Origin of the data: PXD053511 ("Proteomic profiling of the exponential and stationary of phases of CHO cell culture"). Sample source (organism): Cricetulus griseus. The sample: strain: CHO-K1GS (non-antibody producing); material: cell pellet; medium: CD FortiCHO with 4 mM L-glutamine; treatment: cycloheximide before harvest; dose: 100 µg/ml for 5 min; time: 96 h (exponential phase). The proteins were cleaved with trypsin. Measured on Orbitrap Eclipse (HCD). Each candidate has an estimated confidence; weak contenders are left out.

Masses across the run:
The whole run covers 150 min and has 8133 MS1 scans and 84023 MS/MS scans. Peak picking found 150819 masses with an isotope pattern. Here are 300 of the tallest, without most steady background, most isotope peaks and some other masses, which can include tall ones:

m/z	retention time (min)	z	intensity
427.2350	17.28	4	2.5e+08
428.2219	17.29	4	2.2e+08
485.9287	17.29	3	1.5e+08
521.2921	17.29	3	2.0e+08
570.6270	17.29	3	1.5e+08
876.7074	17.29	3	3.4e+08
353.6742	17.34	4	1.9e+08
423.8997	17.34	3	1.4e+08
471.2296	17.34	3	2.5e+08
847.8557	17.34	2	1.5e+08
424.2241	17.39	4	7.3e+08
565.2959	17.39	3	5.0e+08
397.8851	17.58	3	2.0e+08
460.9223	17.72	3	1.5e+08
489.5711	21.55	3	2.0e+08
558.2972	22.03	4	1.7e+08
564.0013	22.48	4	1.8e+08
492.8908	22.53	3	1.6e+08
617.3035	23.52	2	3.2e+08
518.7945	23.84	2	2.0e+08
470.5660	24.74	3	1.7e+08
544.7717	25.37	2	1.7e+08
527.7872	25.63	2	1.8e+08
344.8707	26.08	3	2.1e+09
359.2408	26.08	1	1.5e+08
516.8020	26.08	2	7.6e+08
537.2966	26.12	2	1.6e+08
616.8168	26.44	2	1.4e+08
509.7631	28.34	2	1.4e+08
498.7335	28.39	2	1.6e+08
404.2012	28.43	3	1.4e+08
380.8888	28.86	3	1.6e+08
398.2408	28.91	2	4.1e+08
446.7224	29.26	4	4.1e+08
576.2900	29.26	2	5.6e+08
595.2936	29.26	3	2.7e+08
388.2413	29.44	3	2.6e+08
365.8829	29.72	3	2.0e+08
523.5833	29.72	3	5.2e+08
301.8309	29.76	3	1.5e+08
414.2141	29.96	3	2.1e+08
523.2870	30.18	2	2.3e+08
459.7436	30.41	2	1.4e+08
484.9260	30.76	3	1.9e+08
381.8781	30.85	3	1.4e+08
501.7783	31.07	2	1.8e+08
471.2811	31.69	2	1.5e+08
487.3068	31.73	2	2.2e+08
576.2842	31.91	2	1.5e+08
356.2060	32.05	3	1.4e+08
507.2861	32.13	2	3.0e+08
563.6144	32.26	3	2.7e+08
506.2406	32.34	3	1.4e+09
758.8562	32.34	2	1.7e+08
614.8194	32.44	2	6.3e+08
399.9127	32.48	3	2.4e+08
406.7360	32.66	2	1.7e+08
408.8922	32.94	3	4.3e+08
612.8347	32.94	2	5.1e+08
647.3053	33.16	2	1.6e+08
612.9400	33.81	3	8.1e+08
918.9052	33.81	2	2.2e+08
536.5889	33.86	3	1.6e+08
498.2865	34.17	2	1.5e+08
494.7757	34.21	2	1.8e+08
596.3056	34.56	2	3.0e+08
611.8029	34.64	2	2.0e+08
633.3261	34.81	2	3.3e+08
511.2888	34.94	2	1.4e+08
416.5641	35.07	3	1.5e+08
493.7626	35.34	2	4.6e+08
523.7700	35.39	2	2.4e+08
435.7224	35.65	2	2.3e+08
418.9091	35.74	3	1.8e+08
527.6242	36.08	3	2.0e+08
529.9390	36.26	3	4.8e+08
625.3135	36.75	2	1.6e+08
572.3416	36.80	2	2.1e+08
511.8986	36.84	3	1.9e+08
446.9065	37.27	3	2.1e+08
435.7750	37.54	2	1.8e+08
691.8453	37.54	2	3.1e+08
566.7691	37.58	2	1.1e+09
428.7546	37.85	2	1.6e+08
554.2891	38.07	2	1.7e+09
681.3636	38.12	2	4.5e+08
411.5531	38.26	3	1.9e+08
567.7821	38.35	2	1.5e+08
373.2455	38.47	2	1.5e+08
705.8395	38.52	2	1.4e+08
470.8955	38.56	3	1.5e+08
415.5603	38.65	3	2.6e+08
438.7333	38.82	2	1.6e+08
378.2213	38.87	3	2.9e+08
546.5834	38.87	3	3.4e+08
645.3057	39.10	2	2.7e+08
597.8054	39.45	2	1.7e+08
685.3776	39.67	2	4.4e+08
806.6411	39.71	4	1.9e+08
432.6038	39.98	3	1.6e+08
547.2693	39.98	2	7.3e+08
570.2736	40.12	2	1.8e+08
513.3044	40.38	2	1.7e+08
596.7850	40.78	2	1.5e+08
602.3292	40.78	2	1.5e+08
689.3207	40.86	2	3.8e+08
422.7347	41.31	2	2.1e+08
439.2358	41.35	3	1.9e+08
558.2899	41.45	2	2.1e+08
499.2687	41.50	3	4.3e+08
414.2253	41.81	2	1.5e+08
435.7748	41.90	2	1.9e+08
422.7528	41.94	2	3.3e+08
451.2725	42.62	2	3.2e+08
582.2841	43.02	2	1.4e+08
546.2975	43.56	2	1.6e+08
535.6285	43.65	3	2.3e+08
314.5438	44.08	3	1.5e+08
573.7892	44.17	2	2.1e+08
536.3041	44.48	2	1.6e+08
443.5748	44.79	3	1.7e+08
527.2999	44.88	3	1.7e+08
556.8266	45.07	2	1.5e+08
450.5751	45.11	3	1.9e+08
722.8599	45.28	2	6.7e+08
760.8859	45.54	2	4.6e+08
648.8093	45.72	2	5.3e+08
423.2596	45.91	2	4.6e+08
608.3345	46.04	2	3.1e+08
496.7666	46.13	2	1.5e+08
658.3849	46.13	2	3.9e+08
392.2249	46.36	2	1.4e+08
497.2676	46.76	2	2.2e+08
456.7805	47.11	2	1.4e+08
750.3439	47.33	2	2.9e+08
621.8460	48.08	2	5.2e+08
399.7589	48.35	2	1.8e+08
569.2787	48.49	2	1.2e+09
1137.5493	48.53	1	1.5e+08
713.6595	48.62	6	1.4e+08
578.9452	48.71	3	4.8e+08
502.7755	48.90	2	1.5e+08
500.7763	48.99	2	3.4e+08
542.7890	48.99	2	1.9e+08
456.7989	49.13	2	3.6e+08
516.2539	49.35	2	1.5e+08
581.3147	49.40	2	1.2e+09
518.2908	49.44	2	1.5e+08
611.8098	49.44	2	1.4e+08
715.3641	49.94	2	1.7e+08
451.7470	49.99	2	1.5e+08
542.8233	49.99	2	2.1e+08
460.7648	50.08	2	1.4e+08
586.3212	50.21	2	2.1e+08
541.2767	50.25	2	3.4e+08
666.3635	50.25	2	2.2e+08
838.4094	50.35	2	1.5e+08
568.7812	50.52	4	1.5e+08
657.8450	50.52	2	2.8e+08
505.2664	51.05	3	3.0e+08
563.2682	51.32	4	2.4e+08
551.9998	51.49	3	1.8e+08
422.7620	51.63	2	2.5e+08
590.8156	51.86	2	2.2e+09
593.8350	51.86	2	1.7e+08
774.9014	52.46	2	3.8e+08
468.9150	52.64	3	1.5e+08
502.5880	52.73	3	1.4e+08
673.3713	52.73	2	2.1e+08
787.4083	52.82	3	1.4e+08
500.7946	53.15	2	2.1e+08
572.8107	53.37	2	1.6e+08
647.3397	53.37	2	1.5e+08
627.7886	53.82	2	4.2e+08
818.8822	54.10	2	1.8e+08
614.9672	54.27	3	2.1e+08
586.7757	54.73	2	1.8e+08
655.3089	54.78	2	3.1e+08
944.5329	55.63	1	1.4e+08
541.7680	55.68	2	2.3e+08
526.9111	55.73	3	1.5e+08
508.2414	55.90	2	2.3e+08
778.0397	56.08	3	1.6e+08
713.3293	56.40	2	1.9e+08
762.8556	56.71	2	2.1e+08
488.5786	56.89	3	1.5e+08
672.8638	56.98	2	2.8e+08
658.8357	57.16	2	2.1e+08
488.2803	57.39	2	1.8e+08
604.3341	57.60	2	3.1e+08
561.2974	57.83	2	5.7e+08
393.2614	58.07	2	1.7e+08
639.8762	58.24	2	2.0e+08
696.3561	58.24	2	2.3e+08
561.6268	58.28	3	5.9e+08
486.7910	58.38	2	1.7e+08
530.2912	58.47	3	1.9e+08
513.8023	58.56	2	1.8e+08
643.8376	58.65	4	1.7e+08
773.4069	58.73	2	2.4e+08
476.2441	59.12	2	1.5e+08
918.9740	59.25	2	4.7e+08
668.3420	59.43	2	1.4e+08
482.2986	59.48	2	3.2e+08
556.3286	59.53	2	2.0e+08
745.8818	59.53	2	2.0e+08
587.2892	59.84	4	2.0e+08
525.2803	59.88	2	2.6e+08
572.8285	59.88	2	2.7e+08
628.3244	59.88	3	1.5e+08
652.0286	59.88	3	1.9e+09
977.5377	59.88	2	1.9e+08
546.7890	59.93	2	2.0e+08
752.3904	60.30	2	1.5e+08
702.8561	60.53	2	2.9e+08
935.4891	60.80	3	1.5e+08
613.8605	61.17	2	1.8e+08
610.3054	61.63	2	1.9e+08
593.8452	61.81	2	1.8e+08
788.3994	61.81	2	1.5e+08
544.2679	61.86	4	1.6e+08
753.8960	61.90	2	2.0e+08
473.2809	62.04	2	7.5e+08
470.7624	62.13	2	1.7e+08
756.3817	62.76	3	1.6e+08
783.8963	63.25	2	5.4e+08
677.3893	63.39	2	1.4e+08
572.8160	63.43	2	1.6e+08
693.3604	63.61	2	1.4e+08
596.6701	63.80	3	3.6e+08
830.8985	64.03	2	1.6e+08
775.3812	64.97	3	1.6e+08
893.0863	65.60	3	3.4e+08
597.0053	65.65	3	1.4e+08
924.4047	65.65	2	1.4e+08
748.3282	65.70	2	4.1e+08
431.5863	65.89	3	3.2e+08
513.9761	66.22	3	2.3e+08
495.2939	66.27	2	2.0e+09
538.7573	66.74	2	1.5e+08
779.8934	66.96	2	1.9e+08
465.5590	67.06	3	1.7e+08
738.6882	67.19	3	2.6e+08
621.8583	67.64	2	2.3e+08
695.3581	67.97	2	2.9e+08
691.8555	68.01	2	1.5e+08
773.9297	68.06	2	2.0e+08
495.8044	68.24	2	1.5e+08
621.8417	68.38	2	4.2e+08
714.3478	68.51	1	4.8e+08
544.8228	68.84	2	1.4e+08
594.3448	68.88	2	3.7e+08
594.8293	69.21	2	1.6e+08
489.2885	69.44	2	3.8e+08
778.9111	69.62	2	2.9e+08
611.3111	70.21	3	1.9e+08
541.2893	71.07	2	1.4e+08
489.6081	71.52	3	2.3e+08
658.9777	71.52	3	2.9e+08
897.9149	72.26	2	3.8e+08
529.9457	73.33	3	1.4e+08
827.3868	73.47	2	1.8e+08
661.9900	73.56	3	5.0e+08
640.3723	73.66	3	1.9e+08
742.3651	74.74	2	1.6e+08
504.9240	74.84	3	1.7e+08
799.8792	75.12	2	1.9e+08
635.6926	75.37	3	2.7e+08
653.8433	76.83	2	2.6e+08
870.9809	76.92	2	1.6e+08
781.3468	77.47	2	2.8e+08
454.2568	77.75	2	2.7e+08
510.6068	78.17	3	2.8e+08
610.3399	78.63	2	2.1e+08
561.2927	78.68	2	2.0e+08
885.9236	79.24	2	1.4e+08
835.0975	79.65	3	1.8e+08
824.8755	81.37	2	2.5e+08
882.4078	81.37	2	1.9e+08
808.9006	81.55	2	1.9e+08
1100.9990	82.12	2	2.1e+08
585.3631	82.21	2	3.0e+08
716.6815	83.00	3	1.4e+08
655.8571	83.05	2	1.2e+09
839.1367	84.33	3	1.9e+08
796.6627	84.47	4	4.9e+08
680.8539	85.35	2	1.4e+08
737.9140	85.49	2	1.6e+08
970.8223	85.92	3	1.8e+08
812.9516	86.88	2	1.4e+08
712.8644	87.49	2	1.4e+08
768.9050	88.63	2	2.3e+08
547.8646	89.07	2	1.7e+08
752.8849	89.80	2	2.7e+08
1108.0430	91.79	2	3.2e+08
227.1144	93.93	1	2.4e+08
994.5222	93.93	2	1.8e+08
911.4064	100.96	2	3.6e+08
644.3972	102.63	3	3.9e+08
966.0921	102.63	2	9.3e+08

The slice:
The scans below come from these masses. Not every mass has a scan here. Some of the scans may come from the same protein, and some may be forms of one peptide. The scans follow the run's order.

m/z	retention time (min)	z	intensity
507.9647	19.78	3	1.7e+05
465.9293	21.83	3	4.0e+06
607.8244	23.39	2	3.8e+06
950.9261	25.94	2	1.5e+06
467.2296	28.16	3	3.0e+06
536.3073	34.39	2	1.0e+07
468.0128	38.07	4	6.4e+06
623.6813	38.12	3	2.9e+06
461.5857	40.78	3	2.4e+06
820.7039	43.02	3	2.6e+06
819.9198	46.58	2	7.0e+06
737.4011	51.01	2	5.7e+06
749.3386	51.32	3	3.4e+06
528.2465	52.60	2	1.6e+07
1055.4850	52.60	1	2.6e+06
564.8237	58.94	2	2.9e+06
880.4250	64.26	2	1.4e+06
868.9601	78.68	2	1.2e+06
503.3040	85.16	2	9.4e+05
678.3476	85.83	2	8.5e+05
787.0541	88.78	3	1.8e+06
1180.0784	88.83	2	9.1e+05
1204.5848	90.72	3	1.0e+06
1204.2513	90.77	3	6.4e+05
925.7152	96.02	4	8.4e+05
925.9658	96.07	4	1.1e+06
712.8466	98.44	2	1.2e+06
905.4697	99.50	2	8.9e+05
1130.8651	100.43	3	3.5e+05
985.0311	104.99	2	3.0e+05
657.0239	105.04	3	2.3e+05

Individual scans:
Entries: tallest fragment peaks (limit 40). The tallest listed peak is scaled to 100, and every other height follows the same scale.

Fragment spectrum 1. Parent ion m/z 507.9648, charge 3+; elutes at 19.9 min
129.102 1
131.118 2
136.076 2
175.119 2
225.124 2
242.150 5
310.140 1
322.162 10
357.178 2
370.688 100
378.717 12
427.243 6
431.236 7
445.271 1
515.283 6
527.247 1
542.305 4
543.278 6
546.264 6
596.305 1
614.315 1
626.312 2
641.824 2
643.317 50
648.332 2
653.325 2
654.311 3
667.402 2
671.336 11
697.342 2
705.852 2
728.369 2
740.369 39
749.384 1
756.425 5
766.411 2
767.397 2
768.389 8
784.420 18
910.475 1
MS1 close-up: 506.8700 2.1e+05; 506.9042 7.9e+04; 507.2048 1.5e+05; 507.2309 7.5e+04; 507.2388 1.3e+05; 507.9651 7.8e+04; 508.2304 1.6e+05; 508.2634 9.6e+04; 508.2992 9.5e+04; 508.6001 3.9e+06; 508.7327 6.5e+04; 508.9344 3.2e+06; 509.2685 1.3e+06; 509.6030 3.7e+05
Fragment matches: b8 (784.420); a8 (756.425); b8-H2O (766.411); y13^2+ (667.402); b8-NH3 (767.397); y1-H2O (129.102); y13^3+ (445.271)
Proposed peptides:
  TSPSKPVSALRPGPK	60%

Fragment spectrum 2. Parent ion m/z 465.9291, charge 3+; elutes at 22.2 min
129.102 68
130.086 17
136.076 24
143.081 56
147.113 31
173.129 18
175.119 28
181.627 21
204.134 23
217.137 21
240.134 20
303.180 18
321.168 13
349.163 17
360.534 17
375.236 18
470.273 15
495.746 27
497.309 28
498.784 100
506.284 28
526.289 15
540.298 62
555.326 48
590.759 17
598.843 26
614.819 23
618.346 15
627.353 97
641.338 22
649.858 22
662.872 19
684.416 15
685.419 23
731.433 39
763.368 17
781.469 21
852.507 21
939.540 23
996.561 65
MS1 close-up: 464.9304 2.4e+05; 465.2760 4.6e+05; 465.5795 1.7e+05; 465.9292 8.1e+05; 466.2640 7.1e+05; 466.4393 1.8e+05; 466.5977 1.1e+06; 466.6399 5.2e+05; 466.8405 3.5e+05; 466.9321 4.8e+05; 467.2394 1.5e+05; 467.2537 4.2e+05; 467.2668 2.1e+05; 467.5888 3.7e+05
Fragment matches: y10^2+ (498.784); y13^2+ (627.353); y1-H2O (129.102); y10 (996.561); b2 (143.081); y11^2+ (555.326); y1 (147.113); y5 (497.309); y12^2+ (598.843); y2 (204.134); y9 (939.540); y8 (852.507); y7 (781.469); y14^2+ (662.872); y1-NH3 (130.086); y13-H2O^2+ (618.346); y9^2+ (470.273)
Proposed peptides:
  AAGSIGSAQRPPVGK	99%

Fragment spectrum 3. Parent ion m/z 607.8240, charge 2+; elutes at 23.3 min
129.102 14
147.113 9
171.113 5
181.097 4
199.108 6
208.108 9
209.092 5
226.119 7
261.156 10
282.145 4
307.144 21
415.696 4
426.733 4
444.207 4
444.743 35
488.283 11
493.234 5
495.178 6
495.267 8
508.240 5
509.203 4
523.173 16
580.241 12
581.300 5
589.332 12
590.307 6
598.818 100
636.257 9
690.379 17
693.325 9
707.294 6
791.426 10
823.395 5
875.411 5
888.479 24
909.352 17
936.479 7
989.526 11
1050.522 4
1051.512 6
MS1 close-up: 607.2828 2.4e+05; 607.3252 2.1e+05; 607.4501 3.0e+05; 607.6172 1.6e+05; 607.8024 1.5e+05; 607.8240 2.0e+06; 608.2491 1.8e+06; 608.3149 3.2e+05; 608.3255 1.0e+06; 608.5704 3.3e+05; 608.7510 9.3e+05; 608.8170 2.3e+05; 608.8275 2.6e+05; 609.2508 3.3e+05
Fragment matches: precursor-H2O^2+ (598.818); y9^2+ (444.743); y9 (888.479); y7 (690.379); y1-H2O (129.102); y6 (589.332); y10 (989.526); y5 (488.283); y8 (791.426); y2 (261.156); b2-H2O (208.108); y1 (147.113); y10^2+ (495.267); b10-H2O (936.479); b2 (226.119); internal PT (199.108); b11-NH3 (1051.512); b2-NH3 (209.092); internal GL (171.113); b9-H2O (823.395); b5-NH3 (508.240); b11-H2O (1050.522); internal PT-H2O (181.097)
Proposed peptides:
  QPTPTTTGGLNK	99%

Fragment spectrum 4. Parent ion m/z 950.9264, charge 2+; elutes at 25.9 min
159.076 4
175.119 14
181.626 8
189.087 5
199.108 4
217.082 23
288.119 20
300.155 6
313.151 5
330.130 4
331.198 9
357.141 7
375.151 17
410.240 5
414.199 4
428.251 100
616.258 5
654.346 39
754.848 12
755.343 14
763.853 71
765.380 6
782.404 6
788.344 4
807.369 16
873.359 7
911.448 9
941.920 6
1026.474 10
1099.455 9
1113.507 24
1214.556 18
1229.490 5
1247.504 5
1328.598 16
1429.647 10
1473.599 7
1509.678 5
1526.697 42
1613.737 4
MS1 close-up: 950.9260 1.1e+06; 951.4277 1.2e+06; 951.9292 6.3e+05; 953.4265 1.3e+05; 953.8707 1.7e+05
Fragment matches: y4 (428.251); y14^2+ (763.853); y14 (1526.697); y6 (654.346); y10 (1113.507); b2 (217.082); b3 (288.119); y11 (1214.556); b4 (375.151); y15^2+ (807.369); y12 (1328.598); y14-NH3^2+ (755.343); y14-H2O^2+ (754.848); y9 (1026.474); y13 (1429.647); y8 (911.448); y3 (331.198); b14 (1473.599); b4-H2O (357.141); precursor-H2O^2+ (941.920); y7-NH3 (765.380); y7 (782.404); internal PTNTSD (616.258); y14-NH3 (1509.678); internal PTN (313.151); b12-H2O (1229.490); a2 (189.087); b12 (1247.504); y4-H2O (410.240); y15 (1613.737); b8 (788.344); internal AS (159.076); internal PTNT (414.199); internal PT (199.108)
Proposed peptides:
  SEASPTNTSDEQPEPPSK	99%

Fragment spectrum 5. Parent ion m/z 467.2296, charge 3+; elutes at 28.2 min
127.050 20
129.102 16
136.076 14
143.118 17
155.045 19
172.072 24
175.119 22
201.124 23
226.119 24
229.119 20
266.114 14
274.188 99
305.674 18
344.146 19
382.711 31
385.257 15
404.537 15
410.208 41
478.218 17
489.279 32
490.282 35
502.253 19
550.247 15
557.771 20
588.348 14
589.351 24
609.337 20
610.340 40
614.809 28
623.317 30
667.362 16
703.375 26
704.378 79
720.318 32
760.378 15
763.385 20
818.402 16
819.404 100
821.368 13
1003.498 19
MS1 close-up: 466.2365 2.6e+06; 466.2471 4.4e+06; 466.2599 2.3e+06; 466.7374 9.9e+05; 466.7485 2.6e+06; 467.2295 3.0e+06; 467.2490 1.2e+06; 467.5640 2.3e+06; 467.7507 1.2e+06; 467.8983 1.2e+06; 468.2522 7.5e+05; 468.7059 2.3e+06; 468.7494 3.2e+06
Fragment matches: y2 (274.188); y11^3+ (410.208); y5 (623.317); y11^2+ (614.809); b2 (172.072); y1 (175.119); y10-NH3^2+ (557.771); y9^2+ (502.253); b2-NH3 (155.045); y9 (1003.498); y6 (760.378)
Proposed peptides:
  GNPQATAHSFDVR	99%
Probably mixed in: IDDVVNTR/2 at m/z 466.25, with b2 (229.119); b3 (344.146); y4 (489.279); y5 (588.348); y6 (703.375); y7 (818.402)

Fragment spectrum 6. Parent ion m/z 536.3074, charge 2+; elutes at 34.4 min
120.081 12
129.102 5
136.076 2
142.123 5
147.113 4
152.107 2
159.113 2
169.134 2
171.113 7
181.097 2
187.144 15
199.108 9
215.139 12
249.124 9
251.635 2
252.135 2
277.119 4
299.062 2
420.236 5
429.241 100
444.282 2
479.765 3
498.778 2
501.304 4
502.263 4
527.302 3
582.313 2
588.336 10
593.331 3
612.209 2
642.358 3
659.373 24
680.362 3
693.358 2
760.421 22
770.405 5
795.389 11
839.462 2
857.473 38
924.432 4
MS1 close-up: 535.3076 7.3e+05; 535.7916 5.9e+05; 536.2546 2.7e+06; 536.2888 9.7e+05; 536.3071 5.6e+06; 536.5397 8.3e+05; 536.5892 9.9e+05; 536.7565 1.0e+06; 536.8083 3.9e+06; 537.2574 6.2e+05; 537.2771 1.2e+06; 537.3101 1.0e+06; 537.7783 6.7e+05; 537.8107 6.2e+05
Fragment matches: y9^2+ (429.241); y9 (857.473); y7 (659.373); y8 (760.421); a2 (187.144); b2 (215.139); y6 (588.336); internal TP (199.108); internal TP-CO (171.113); y9-H2O^2+ (420.236); y1-H2O (129.102); y1 (147.113); y5 (501.304); y10^2+ (479.765); precursor-H2O^2+ (527.302); y9-H2O (839.462); y4 (444.282); internal TP-H2O (181.097)
Proposed peptides:
  LTPTASGPSLK	99%

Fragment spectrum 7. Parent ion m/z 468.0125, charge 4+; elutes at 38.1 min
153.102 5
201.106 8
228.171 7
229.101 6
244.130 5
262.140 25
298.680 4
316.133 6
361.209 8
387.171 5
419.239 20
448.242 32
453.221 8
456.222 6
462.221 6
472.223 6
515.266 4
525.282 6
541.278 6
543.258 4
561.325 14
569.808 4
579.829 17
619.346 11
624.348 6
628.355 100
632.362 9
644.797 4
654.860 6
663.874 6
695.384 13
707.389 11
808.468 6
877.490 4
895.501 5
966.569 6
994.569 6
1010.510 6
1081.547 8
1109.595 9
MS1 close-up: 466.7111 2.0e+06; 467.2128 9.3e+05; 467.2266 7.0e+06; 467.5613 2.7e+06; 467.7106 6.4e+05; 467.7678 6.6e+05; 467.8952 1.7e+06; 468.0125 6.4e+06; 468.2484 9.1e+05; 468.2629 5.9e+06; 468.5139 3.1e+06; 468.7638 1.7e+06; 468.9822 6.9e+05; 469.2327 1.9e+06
Fragment matches: y12^2+ (628.355); y4 (448.242); y2 (262.140); y12^3+ (419.239); y11^2+ (579.829); y5 (561.325); y14^2+ (707.389); b12^2+ (619.346); y6 (632.362); y3 (361.209); internal PM-CO (201.106); b2 (228.171); internal PM (229.101); internal PMS (316.133); internal PSRPSV (624.348); b13^2+ (654.860); y13^2+ (663.874); b5-H2O (525.282); internal PMSA (387.171); y2-H2O (244.130); b11^2+ (569.808)
Proposed peptides:
  VKPMSAPSRPSVALSVDK	99%

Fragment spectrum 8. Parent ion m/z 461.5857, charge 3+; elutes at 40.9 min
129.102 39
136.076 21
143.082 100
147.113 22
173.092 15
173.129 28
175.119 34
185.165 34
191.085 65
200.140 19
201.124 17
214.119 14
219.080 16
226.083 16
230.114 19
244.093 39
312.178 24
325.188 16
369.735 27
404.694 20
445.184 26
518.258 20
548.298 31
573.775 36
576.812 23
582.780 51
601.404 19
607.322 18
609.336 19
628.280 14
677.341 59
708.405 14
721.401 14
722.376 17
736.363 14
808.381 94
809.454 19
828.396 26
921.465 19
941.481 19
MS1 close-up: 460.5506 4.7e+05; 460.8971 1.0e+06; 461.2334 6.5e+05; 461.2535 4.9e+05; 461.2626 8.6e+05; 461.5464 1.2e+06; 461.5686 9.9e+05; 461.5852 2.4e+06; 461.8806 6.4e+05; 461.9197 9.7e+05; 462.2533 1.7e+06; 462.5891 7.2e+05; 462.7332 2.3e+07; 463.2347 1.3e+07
Fragment matches: y1 (175.119); a2 (185.165); y7 (828.396); y2 (312.178); y8 (941.481); y5 (628.280)
Proposed peptides:
  VLTQLSLNSDHR	90%

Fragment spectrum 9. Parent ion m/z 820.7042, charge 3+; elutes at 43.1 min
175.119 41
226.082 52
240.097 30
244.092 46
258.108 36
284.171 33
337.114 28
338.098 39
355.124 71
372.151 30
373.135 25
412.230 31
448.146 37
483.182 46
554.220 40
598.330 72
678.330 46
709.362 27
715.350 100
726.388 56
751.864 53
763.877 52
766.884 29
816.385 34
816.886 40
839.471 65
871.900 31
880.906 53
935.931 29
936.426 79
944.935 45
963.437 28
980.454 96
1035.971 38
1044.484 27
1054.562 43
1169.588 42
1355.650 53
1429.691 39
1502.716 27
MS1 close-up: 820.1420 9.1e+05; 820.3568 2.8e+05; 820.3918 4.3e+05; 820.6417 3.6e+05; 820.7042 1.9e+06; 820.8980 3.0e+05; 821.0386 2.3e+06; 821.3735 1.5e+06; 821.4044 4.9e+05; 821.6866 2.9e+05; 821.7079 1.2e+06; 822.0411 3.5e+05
Fragment matches: y17^2+ (980.454); y16-NH3^2+ (936.426); y5 (598.330); b3-H2O (355.124); y7 (839.471); y6 (726.388); y12 (1355.650); y15^2+ (880.906); y13^2+ (751.864); b2-H2O (226.082); b4-H2O (483.182); b2 (244.092); y12^2+ (678.330); y16^2+ (944.935); y9 (1054.562); y10 (1169.588); y14^2+ iso1 (816.886); b5-H2O (554.220); y18-NH3^2+ (1035.971); internal EQ (258.108); y14^2+ (816.385); y2 (284.171); y3 (412.230); y15-H2O^2+ (871.900); internal NEQ (372.151); internal EQ-H2O (240.097); y16-H2O^2+ (935.931); y18^2+ (1044.484); y13 (1502.716); y6-NH3 (709.362); b3 (373.135)
Proposed peptides:
  ENEQAQEEFGEDSQLQSVQHK	99%

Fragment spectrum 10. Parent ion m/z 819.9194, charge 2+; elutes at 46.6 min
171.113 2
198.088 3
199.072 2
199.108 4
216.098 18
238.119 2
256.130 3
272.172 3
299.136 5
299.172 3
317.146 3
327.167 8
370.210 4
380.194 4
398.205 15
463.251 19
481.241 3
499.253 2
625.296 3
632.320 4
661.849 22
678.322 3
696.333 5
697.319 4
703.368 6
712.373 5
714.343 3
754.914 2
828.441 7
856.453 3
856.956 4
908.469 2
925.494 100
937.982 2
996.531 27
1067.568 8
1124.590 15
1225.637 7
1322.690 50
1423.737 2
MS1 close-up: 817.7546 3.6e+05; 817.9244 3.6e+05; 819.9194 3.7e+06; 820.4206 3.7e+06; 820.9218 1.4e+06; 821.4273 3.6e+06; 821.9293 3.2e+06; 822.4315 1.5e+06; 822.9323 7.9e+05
Fragment matches: y9 (925.494); y14 (1322.690); y10 (996.531); y14^2+ (661.849); y9^2+ (463.251); b2 (216.098); y12 (1124.590); internal PTGAA (398.205); internal PTGA (327.167); y11 (1067.568); y13 (1225.637); y8 (828.441); y15-H2O^2+ (703.368); b3-H2O (299.136); y15^2+ (712.373); b8-H2O (696.333); b8-NH3 (697.319); internal TP (199.108); y6 (632.320); b8 (714.343); b3 (317.146); b2-H2O (198.088); internal PTG (256.130); y2 (272.172); b7-H2O (625.296); internal PTG-H2O (238.119); y9-NH3 (908.469); internal TP-CO (171.113); b2-NH3 (199.072); y15 (1423.737)
Proposed peptides:
  NTTPTGAAPPVGMTAPR	99%

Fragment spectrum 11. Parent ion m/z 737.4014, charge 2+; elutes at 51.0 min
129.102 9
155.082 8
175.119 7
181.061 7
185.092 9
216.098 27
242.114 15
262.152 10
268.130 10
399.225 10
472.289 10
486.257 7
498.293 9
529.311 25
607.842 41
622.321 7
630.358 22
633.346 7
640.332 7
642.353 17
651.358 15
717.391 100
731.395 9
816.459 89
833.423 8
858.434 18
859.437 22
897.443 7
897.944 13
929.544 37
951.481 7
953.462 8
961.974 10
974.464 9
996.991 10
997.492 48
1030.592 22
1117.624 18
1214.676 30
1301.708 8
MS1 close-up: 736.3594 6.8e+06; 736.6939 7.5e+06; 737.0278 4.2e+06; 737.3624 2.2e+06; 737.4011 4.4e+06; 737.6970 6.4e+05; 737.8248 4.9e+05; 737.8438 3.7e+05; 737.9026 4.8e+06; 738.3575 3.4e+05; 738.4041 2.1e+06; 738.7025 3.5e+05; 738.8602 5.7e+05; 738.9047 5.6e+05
Fragment matches: y7 (717.391); y8 (816.459); y12^2+ (607.842); y9 (929.544); y12 (1214.676); y5 (529.311); y6 (630.358); y10 (1030.592); y11 (1117.624); y13-H2O^2+ (642.353); y13^2+ (651.358); b3-H2O (242.114); y4 (472.289); y2 (262.152); internal PSTL (399.225); internal PSTLV (498.293); internal SP (185.092); y13 (1301.708); b2-H2O (155.082); b7-H2O (640.332); y1 (175.119)
Proposed peptides:
  ATSPSTLVSTGPISR	99%

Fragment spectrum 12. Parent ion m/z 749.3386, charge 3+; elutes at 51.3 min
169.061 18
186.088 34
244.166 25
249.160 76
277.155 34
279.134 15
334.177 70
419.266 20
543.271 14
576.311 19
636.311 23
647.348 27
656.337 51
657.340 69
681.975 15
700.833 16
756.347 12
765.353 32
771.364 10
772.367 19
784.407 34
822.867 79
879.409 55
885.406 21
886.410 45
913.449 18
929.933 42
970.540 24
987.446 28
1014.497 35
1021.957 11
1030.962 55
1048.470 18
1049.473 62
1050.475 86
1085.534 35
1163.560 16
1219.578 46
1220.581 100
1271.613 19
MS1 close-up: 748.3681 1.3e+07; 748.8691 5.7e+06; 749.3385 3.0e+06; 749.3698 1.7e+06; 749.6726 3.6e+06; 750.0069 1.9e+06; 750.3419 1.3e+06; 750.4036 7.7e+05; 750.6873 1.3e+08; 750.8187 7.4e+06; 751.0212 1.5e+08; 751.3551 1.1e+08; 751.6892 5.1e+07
Fragment matches: y14^2+ (822.867); y15^2+ (879.409); y18^2+ (1030.962); y16^2+ (929.933); y9 (1014.497); y10 (1085.534); y7 (784.407); b2 (186.088); y13^2+ (765.353); y17^2+ (987.446); y6 (647.348); y11^2+ (636.311); y5 (576.311); y11 (1271.613); b2-NH3 (169.061); y8 (913.449); y12^2+ (700.833); y10^2+ (543.271); y13-H2O^2+ (756.347); y18-H2O^2+ (1021.957)
Proposed peptides:
  ANSDTLDEEWATEHASQVSR	99%
Probably mixed in: YLGLYNDPNSNPK/2 at m/z 747.87, with y2 (244.166); b2 (277.155); b3 (334.177); y6 (656.337); y7 (771.364); y8 (885.406); y9 (1048.470)

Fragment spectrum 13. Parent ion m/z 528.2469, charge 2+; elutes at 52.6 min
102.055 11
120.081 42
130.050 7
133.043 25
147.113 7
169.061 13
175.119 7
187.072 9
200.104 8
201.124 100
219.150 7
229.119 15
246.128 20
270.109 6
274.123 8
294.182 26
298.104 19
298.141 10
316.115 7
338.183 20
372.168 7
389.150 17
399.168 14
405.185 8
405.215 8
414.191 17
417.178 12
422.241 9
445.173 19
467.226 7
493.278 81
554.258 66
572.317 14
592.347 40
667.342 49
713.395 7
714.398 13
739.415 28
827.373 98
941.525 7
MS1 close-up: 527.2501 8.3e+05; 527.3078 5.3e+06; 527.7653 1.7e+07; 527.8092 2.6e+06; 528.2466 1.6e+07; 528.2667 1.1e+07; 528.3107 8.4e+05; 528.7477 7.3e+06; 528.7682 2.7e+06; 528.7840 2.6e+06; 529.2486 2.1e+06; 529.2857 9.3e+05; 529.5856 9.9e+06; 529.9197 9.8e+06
Fragment matches: a2 (201.124); y6 (827.373); y4 (554.258); y5 (667.342); imm. C(cam) (133.043); internal IC[Carbamidomethyl]-CO (246.128); y2 (338.183); b3 (389.150); y6^2+ (414.191); b2 (229.119); imm. E (102.055); y6-H2O^2+ (405.185); internal IC[Carbamidomethyl] (274.123); y3 (467.226); y1 (175.119)
Proposed peptides:
  DIC[Carbamidomethyl]LSEYR	99%
Probably mixed in: EGEFVAQFK/2 at m/z 527.76, with y1 (147.113); b2 (187.072); y2 (294.182); b3 (316.115); y3 (422.241); y4 (493.278); y5 (592.347); y6 (739.415)

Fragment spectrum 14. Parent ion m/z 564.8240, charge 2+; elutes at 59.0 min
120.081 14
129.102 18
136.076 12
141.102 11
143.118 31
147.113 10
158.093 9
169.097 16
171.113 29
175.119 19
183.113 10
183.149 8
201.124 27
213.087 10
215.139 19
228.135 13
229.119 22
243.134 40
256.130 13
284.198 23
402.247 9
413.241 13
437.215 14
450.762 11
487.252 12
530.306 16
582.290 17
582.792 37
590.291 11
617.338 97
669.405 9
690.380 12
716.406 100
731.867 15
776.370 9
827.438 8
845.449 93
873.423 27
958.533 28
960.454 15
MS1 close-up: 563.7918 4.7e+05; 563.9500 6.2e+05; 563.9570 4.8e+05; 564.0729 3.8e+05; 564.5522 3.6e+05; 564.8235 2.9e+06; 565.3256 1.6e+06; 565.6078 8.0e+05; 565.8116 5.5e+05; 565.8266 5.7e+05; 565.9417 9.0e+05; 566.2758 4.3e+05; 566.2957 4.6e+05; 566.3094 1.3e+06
Fragment matches: y6 (716.406); y5 (617.338); y7 (845.449); internal LE (243.134); a2 (143.118); b2 (171.113); y8 (958.533); internal EV-CO (201.124); b3 (284.198); internal EV (229.119); y1 (175.119); internal LE-CO (215.139); y4 (530.306); internal NL (228.135); b4 (413.241); y1-NH3 (158.093); y3 (402.247); y7-H2O (827.438)
Proposed peptides:
  GLLEVSQNLR	99%

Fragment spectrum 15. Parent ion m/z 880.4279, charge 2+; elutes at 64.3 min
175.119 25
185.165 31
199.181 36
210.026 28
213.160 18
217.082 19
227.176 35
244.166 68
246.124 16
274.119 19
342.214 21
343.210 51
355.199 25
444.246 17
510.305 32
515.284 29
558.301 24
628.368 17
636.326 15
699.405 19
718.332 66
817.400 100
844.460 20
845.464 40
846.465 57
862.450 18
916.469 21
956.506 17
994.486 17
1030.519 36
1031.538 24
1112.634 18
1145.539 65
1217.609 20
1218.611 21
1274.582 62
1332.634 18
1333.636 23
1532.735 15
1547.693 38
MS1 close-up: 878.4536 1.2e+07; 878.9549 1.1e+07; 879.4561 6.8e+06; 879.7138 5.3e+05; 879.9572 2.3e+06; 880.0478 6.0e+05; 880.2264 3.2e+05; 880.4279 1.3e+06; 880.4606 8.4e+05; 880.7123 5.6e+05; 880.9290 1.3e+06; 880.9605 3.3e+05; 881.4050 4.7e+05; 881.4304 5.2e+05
Fragment matches: y7 (817.400); y6 (718.332); y10 (1145.539); y11 (1274.582); y3 (343.210); y13 (1547.693); y9 (1030.519); a2 (185.165); y1 (175.119); y5 (558.301); y8 (916.469); internal SW (274.119); b2 (213.160); internal SW-CO (246.124)
Proposed peptides:
  VLSWEDNVVC[Carbamidomethyl]SQPAR	99%

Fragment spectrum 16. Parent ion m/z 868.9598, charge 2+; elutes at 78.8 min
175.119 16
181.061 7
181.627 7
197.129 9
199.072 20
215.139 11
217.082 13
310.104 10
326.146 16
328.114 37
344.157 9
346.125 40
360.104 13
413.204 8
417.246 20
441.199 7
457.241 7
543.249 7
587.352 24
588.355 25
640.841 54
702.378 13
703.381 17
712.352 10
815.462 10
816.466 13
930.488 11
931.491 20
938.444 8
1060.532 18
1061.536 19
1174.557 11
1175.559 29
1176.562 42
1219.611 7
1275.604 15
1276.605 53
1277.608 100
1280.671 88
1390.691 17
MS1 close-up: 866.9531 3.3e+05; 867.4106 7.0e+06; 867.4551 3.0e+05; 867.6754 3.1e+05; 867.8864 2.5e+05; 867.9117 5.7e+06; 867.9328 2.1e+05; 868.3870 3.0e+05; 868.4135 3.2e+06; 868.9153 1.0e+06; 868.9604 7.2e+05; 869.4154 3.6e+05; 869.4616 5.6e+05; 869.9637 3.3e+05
Fragment matches: y11 (1280.671); y11^2+ (640.841); b4-H2O (326.146); internal PPC[Carbamidomethyl]MIL (712.352); b4 (344.157); b5 (457.241)
Proposed peptides:
  GQSAIPPC[Carbamidomethyl]MILPEPVK	60%
Probably mixed in: ESEITDEDIDGILER/2 at m/z 867.41, with y1 (175.119); b2 (217.082); b3 (346.125); y3 (417.246); y5 (587.352); y6 (702.378); y7 (815.462); y8 (930.488); y10 (1174.557); y11 (1275.604)

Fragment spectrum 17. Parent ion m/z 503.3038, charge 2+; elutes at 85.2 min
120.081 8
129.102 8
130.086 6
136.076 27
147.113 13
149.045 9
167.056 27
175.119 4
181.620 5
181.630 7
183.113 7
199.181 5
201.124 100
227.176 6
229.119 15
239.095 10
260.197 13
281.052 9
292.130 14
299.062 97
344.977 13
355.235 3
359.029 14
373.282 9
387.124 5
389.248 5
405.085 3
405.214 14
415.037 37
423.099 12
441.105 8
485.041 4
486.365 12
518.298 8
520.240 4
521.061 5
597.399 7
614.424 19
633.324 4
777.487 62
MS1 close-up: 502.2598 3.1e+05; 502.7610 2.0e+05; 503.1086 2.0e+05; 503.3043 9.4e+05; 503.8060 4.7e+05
Fragment matches: a2 (201.124); y6 (777.487); imm. Y (136.076); y5 (614.424); b2 (229.119); internal LYQ (405.214); internal YQ (292.130); y1 (147.113); y2 (260.197); y4 (486.365); y3 (373.282); internal LYQI (518.298); y1-H2O (129.102); y5-NH3 (597.399); y1-NH3 (130.086); internal II (227.176); y6^2+ (389.248); internal II-CO (199.181); b4 (520.240); b5 (633.324); internal QII (355.235)
Proposed peptides:
  DLYQIILK	99%

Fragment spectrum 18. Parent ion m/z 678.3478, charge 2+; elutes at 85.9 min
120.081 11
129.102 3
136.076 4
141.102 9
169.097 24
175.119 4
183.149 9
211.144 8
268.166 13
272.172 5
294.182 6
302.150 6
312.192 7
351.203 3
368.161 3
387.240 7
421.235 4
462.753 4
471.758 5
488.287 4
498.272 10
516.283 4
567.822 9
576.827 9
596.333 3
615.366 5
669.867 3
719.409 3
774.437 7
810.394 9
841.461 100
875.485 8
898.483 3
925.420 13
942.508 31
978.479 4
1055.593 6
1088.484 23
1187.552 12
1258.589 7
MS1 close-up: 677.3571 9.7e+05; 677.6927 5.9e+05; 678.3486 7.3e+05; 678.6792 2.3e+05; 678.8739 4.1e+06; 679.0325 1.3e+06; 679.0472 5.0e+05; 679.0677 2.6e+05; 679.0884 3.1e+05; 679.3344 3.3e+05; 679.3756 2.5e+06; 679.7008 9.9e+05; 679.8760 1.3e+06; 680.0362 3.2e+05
Fragment matches: none
Proposed peptides: no reliable match

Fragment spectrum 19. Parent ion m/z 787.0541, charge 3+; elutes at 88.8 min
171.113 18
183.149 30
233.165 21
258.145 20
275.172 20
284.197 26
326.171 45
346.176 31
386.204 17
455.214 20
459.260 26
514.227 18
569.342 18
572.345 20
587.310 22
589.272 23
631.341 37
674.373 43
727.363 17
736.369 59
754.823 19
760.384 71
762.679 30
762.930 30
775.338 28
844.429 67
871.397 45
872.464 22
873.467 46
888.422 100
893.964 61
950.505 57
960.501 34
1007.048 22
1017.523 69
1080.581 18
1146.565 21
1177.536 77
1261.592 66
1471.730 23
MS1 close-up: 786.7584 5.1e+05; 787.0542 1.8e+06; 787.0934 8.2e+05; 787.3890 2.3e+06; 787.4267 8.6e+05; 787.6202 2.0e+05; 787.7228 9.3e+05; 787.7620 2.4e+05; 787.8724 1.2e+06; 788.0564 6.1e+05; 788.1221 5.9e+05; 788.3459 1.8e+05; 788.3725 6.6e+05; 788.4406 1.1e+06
Fragment matches: b8 (888.422); y6 (760.384); y9 (1017.523); y11 (1261.592); y13^2+ (736.369); y7 (873.467); b8-NH3 (871.397); internal PID (326.171); y5 (631.341); y8 (960.501); b7 (775.338); y13 (1471.730); y10 (1146.565); y2-NH3 (258.145); internal PIDE (455.214); y2 (275.172); b5 (514.227); y3-H2O (386.204); y13-H2O^2+ (727.363)
Proposed peptides:
  AADQQFNLPIDEGSLENLEQK	99%
Probably mixed in: TPFLLVGTQIDLRDDPSTIEK/3 at m/z 786.76, with b3 (346.176); b4 (459.260); b5 (572.345); y6 (674.373)

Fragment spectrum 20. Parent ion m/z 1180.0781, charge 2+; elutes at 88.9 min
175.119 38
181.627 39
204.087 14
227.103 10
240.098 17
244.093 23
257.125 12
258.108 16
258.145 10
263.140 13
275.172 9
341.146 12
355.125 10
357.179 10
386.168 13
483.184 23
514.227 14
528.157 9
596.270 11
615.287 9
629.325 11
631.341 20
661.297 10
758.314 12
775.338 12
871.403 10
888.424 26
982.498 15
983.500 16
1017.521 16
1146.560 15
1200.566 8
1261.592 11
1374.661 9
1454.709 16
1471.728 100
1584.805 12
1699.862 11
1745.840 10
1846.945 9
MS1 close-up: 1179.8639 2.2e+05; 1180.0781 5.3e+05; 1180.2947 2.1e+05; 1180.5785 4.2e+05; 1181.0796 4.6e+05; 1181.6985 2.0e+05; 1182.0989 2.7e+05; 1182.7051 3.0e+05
The same neutral mass as scan 19, at another charge and at about the same time. The peaks in common include scan 19's b7, b8, y2, y5, y9, y10, y11 and y13.
Fragment matches: y13 (1471.728); b8 (888.424); internal DQ (244.093); y5 (631.341); b3-H2O (240.098); b3 (258.108); y9 (1017.521); y13-NH3 (1454.709); y10 (1146.560); b5 (514.227); b4 (386.168); y14 (1584.805); internal QQ (257.125); b7-NH3 (758.314); b7 (775.338); y11 (1261.592); internal LEN (357.179); y2-NH3 (258.145); b6 (661.297); b8-NH3 (871.403); y2 (275.172); y12 (1374.661)
Proposed peptides:
  AADQQFNLPIDEGSLENLEQK	99%

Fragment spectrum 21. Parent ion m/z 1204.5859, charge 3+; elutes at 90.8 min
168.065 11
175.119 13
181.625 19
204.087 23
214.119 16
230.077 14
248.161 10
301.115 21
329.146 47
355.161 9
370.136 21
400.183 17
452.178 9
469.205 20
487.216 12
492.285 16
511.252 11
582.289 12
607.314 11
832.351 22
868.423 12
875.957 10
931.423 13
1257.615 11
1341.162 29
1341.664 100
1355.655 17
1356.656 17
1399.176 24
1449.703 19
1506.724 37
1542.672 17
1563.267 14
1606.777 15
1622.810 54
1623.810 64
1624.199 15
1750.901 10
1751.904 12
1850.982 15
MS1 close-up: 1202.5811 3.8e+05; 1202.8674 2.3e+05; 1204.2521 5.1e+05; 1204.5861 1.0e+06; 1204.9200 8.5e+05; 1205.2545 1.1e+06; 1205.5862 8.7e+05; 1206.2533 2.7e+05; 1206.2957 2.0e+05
Fragment matches: y26^2+ iso1 (1341.664); y15 iso1 (1623.810); y15 (1622.810); b3 (329.146); y26^2+ (1341.162); internal NDA (301.115); b5-H2O (469.205); y12 iso1 (1356.656); y12 (1355.655); b4 (400.183); b2 (214.119); y4 (492.285); b6-H2O (582.289); y16 iso1 (1751.904); y7 (868.423); b5 (487.216); y5 (607.314); y16 (1750.901); y16^2+ (875.957); y2 (248.161)
Proposed peptides:
  VNDASINTDPATSASAMDVKPAVSSAEINFDMLTK selected as M+1	65%
  VNDASIN[Deamidated]TDPATSASAMDVKPAVSSAEINFDMLTK	25%
Either deamidation, or the instrument picked a heavier isotope.

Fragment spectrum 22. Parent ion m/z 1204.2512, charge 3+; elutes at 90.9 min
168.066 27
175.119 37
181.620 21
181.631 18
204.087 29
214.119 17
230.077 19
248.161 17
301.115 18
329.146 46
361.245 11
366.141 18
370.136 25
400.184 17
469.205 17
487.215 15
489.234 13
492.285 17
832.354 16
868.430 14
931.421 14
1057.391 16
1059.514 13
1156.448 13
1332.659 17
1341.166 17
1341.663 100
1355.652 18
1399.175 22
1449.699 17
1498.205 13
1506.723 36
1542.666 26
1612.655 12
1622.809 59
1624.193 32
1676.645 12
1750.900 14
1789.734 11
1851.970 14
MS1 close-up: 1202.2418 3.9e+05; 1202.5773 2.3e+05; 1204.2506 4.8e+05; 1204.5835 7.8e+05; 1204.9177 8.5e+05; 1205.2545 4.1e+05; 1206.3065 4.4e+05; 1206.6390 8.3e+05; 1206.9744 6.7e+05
Fragment matches: y15 (1622.809); b3 (329.146); internal NDA (301.115); y12 (1355.652); b2 (214.119); y26-NH3^2+ (1332.659); b5-H2O (469.205); b4 (400.184); y4 (492.285); y26^2+ (1341.166); y2 (248.161); b5 (487.215); y16 (1750.900); y7 (868.430); y3 (361.245)
Proposed peptides:
  VNDASINTDPATSASAMDVKPAVSSAEINFDMLTK	90%

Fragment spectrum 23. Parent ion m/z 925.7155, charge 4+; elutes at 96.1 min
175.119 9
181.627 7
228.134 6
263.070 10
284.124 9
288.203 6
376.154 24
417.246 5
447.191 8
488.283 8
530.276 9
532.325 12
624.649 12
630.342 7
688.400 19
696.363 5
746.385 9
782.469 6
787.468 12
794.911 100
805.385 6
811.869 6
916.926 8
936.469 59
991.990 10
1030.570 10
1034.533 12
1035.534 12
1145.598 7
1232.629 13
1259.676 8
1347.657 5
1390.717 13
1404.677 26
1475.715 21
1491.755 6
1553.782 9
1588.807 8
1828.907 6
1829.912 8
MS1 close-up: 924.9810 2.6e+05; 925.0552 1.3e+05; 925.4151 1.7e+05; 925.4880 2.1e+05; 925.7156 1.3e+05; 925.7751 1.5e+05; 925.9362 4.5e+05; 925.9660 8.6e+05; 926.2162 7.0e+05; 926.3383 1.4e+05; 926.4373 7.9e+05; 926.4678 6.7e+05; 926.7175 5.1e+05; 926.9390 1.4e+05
Fragment matches: y14^2+ (794.911); y17^2+ (936.469); b12 (1390.717); y17^3+ (624.649); y4 (532.325); b17^2+ (991.990); y14^3+ (530.276); y1 (175.119); b13 (1553.782); internal PGE (284.124); y13^2+ (746.385); b11 (1259.676); y14 (1588.807); b15 iso1 (1829.912); b11^2+ (630.342); y2 (288.203); y6 (782.469); b15 (1828.907); y13 (1491.755); b2 (228.134)
Proposed peptides:
  LNLLQSHPQEVMYFQPGEPPGPVEDDHLPFLR	90%
Probably mixed in: M[Oxidation]DLAGDSDGWVSLAELR/2 at m/z 925.94, with b2 (263.070); b3 (376.154); y3 (417.246); b4 (447.191); y4 (488.283); y6 (688.400); y7 (787.468); y9 (1030.570); y10 (1145.598); y11 (1232.629); y12 (1347.657); y13 (1404.677); y14 (1475.715)

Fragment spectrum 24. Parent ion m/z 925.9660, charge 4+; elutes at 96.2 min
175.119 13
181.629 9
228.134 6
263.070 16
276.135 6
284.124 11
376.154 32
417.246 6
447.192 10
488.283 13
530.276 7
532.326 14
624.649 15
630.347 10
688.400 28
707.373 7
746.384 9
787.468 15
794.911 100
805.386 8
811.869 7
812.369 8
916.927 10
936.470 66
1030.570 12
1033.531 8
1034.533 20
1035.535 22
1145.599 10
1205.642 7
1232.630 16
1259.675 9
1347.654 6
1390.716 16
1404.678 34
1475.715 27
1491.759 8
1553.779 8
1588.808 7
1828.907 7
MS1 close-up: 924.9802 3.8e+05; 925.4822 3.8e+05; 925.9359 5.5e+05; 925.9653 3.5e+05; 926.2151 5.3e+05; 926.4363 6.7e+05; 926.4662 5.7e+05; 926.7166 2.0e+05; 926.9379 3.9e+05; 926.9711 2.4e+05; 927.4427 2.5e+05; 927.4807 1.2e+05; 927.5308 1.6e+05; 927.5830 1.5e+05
Fragment matches: y14^2+ (794.911); y17^2+ (936.470); b12 (1390.716); y17^3+ (624.649); y4 (532.326); y1 (175.119); internal PGE (284.124); b11^2+ (630.347); y13^2+ (746.384); b11 (1259.675); b13 (1553.779); y13 (1491.759); y14^3+ (530.276); y14 (1588.808); b15 (1828.907); internal FQ (276.135); b2 (228.134)
Proposed peptides:
  LNLLQSHPQEVMYFQPGEPPGPVEDDHLPFLR selected as M+1	90%

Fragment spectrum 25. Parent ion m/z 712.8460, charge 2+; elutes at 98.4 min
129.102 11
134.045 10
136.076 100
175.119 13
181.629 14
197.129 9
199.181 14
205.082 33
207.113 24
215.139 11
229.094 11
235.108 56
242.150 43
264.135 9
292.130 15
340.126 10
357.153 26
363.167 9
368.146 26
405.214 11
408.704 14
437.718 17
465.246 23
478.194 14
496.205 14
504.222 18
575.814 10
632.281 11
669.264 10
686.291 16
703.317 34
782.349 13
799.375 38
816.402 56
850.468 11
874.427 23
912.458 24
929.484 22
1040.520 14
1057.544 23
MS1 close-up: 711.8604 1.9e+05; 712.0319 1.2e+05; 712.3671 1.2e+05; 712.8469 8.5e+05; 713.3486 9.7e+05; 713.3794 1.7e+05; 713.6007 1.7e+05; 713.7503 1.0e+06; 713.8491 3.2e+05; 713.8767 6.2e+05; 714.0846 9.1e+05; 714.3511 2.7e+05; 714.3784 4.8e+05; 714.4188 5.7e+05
Fragment matches: none
Proposed peptides: no confident match

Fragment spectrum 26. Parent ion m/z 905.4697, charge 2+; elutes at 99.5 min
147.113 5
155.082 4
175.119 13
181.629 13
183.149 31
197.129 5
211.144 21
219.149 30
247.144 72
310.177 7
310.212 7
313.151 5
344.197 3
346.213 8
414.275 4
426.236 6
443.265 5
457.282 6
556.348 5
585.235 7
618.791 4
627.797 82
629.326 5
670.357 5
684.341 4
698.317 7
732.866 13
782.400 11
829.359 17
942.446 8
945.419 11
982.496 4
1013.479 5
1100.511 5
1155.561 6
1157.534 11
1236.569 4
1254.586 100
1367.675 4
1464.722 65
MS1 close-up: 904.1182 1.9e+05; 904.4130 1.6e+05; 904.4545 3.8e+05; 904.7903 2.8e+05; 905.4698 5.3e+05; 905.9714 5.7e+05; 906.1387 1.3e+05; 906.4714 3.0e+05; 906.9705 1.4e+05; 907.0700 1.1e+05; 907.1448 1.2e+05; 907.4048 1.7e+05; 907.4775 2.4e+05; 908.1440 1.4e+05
Fragment matches: y11 (1254.586); y11^2+ (627.797); b2 (247.144); y13 (1464.722); internal PL-CO (183.149); a2 (219.149); internal PL (211.144); y6 (829.359); y13^2+ (732.866); y10 (1157.534); y14^2+ (782.400); b3 (346.213); y7 (942.446); y2 (310.177); y5 (698.317); internal VPL (310.212); y4 (585.235); internal PGSAI (426.236); internal FVPL (457.282); internal PGSA (313.151); internal VP (197.129); y8 (1013.479); y9 (1100.511); b4 (443.265); b5 (556.348); y1 (147.113); y12 (1367.675); y11-H2O (1236.569); y11-H2O^2+ (618.791); y12^2+ (684.341); internal PG (155.082); internal FVP (344.197)
Proposed peptides:
  VFVPLPGSAIMLC[Carbamidomethyl]DYK	99%

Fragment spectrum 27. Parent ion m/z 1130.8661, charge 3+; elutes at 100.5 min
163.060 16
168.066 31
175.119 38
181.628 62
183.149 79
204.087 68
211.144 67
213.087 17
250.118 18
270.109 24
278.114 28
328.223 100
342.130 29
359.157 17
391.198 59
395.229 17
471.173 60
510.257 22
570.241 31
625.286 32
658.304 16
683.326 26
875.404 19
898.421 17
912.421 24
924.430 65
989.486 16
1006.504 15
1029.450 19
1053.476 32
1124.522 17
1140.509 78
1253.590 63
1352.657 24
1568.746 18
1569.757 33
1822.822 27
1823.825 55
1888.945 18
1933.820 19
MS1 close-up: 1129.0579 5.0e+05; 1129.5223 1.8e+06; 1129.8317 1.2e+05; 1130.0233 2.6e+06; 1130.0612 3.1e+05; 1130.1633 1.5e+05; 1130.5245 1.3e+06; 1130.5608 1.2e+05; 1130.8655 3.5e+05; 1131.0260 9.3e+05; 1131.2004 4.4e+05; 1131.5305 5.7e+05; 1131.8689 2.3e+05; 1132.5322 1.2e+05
Fragment matches: y10 (1140.509); y8 (924.430); y11 (1253.590); internal PDEE (471.173); y16 iso1 (1823.825); b15 iso1 (1569.757); y5 (625.286); y9 (1053.476); internal PDEEV (570.241); internal PDE (342.130); y16 (1822.822); internal PDEEVL (683.326); y12 (1352.657); y4 (510.257); b10 (1029.450); b15 (1568.746); b11-H2O (1124.522); y3 (395.229); internal TQE (359.157)
Proposed peptides:
  GAATQELDDQIQANLPDEEVLSEGEIDDTFK	90%

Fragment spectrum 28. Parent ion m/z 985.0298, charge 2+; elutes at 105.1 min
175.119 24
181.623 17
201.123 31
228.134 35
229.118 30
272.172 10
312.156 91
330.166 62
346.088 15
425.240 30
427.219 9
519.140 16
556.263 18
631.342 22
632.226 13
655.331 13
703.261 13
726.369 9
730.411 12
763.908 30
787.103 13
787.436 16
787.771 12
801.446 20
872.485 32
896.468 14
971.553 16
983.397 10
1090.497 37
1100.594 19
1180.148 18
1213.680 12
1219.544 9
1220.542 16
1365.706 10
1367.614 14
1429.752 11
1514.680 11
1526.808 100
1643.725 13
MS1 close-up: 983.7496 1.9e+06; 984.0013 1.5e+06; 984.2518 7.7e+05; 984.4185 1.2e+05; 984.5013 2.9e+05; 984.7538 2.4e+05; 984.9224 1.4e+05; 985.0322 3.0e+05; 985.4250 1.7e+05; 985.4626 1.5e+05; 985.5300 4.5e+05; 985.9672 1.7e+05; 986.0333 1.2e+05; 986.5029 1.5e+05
Fragment matches: y14 (1526.808); b3-H2O (312.156); b3 (330.166); internal VQ (228.134); y8 (872.485); a2 (201.123); y14^2+ (763.908); b2 (229.118); b4-H2O (425.240); y5 (631.342); y7 (801.446); y10 (1100.594); internal PSELE (556.263); y9 (971.553); internal PSELEV (655.331); y11 (1213.680); y6 (730.411); y13 (1429.752); internal LPSE (427.219)
Proposed peptides:
  DITLPSELEVAAVQIENK	99%

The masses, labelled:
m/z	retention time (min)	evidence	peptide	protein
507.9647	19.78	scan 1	TSPSKPVSALRPGPK (uncertain)	Microtubule-associated protein (A0A061I677), if the peptide is right
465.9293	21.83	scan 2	AAGSIGSAQRPPVGK	Microtubule-associated protein (A0A061I677)
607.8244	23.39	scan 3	QPTPTTTGGLNK	Microtubule-associated protein (A0A061I677)
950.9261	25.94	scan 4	SEASPTNTSDEQPEPPSK	Odr4
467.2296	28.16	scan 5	GNPQATAHSFDVR	Odr4
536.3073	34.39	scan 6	LTPTASGPSLK	Microtubule-associated protein (A0A061I677)
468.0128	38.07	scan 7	VKPMSAPSRPSVALSVDK	Microtubule-associated protein (A0A061I677)
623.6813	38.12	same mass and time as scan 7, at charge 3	VKPMSAPSRPSVALSVDK	Microtubule-associated protein (A0A061I677)
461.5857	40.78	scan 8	VLTQLSLNSDHR	Odr4
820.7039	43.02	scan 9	ENEQAQEEFGEDSQLQSVQHK	Microtubule-associated protein (A0A061I677)
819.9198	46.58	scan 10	NTTPTGAAPPVGMTAPR	Microtubule-associated protein (A0A061I677)
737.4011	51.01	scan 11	ATSPSTLVSTGPISR	Microtubule-associated protein (A0A061I677)
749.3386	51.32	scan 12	ANSDTLDEEWATEHASQVSR	Odr4
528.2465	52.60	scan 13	DIC[Carbamidomethyl]LSEYR	PRDX1
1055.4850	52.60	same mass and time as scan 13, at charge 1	DIC[Carbamidomethyl]LSEYR	PRDX1
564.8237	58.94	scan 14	GLLEVSQNLR	Tax1 (human T cell leukemia virus type I) binding protein 1 (A0A8C2M121)
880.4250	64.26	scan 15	VLSWEDNVVC[Carbamidomethyl]SQPAR	Tax1 (human T cell leukemia virus type I) binding protein 1 (A0A8C2M121)
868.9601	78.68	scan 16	GQSAIPPC[Carbamidomethyl]MILPEPVK (uncertain)	Microtubule-associated protein (A0A061I677), if the peptide is right
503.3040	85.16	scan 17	DLYQIILK	Calpain-1 catalytic subunit (G3ILW1)
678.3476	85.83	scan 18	unknown	-
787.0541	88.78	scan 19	AADQQFNLPIDEGSLENLEQK	Microtubule-associated protein (A0A061I677)
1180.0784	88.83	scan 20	AADQQFNLPIDEGSLENLEQK	Microtubule-associated protein (A0A061I677)
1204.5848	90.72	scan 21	VNDASINTDPATSASAMDVKPAVSSAEINFDMLTK selected as M+1 (uncertain)	Tax1 (human T cell leukemia virus type I) binding protein 1 (A0A8C2M121)
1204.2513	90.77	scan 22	VNDASINTDPATSASAMDVKPAVSSAEINFDMLTK	Tax1 (human T cell leukemia virus type I) binding protein 1 (A0A8C2M121)
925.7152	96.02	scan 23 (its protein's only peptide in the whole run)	LNLLQSHPQEVMYFQPGEPPGPVEDDHLPFLR	Qpctl (rests on one peptide)
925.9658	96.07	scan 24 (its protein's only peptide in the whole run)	LNLLQSHPQEVMYFQPGEPPGPVEDDHLPFLR selected as M+1	Qpctl (rests on one peptide)
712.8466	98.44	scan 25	unknown	-
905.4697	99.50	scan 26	VFVPLPGSAIMLC[Carbamidomethyl]DYK	Odr4
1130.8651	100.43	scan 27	GAATQELDDQIQANLPDEEVLSEGEIDDTFK	Calpain-1 catalytic subunit (G3ILW1)
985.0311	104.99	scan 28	DITLPSELEVAAVQIENK	Microtubule-associated protein (A0A061I677)
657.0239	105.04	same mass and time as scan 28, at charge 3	DITLPSELEVAAVQIENK	Microtubule-associated protein (A0A061I677)

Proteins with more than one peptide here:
- Scans 2, 3, 6, 7, 9, 10, 11, 19, 20 and 28: 9 peptides of Microtubule-associated protein (H671_4g12678, A0A061I677). These scans cover residues 545-583, 600-620, 693-704, 776-790, 838-872, 889-899 and 943-957 of its 1118 residues. Scans 1 and 16 may belong here too.
- Scans 4, 5, 8, 12 and 26: 5 peptides of Protein odr-4 homolog (Odr4, G3GWV8). These scans cover residues 62-81, 242-266, 340-355 and 398-415 of its 448 residues.
- Scans 14, 15, 21 and 22: 3 peptides of Tax1 (human T cell leukemia virus type I) binding protein 1 (A0A8C2M121). These scans cover residues 205-214, 479-513 and 681-695 of its 816 residues.
- Scans 17 and 27: 2 peptides of Calpain-1 catalytic subunit (I79_024883, G3ILW1). These scans cover residues 233-240 and 517-547 of its 740 residues.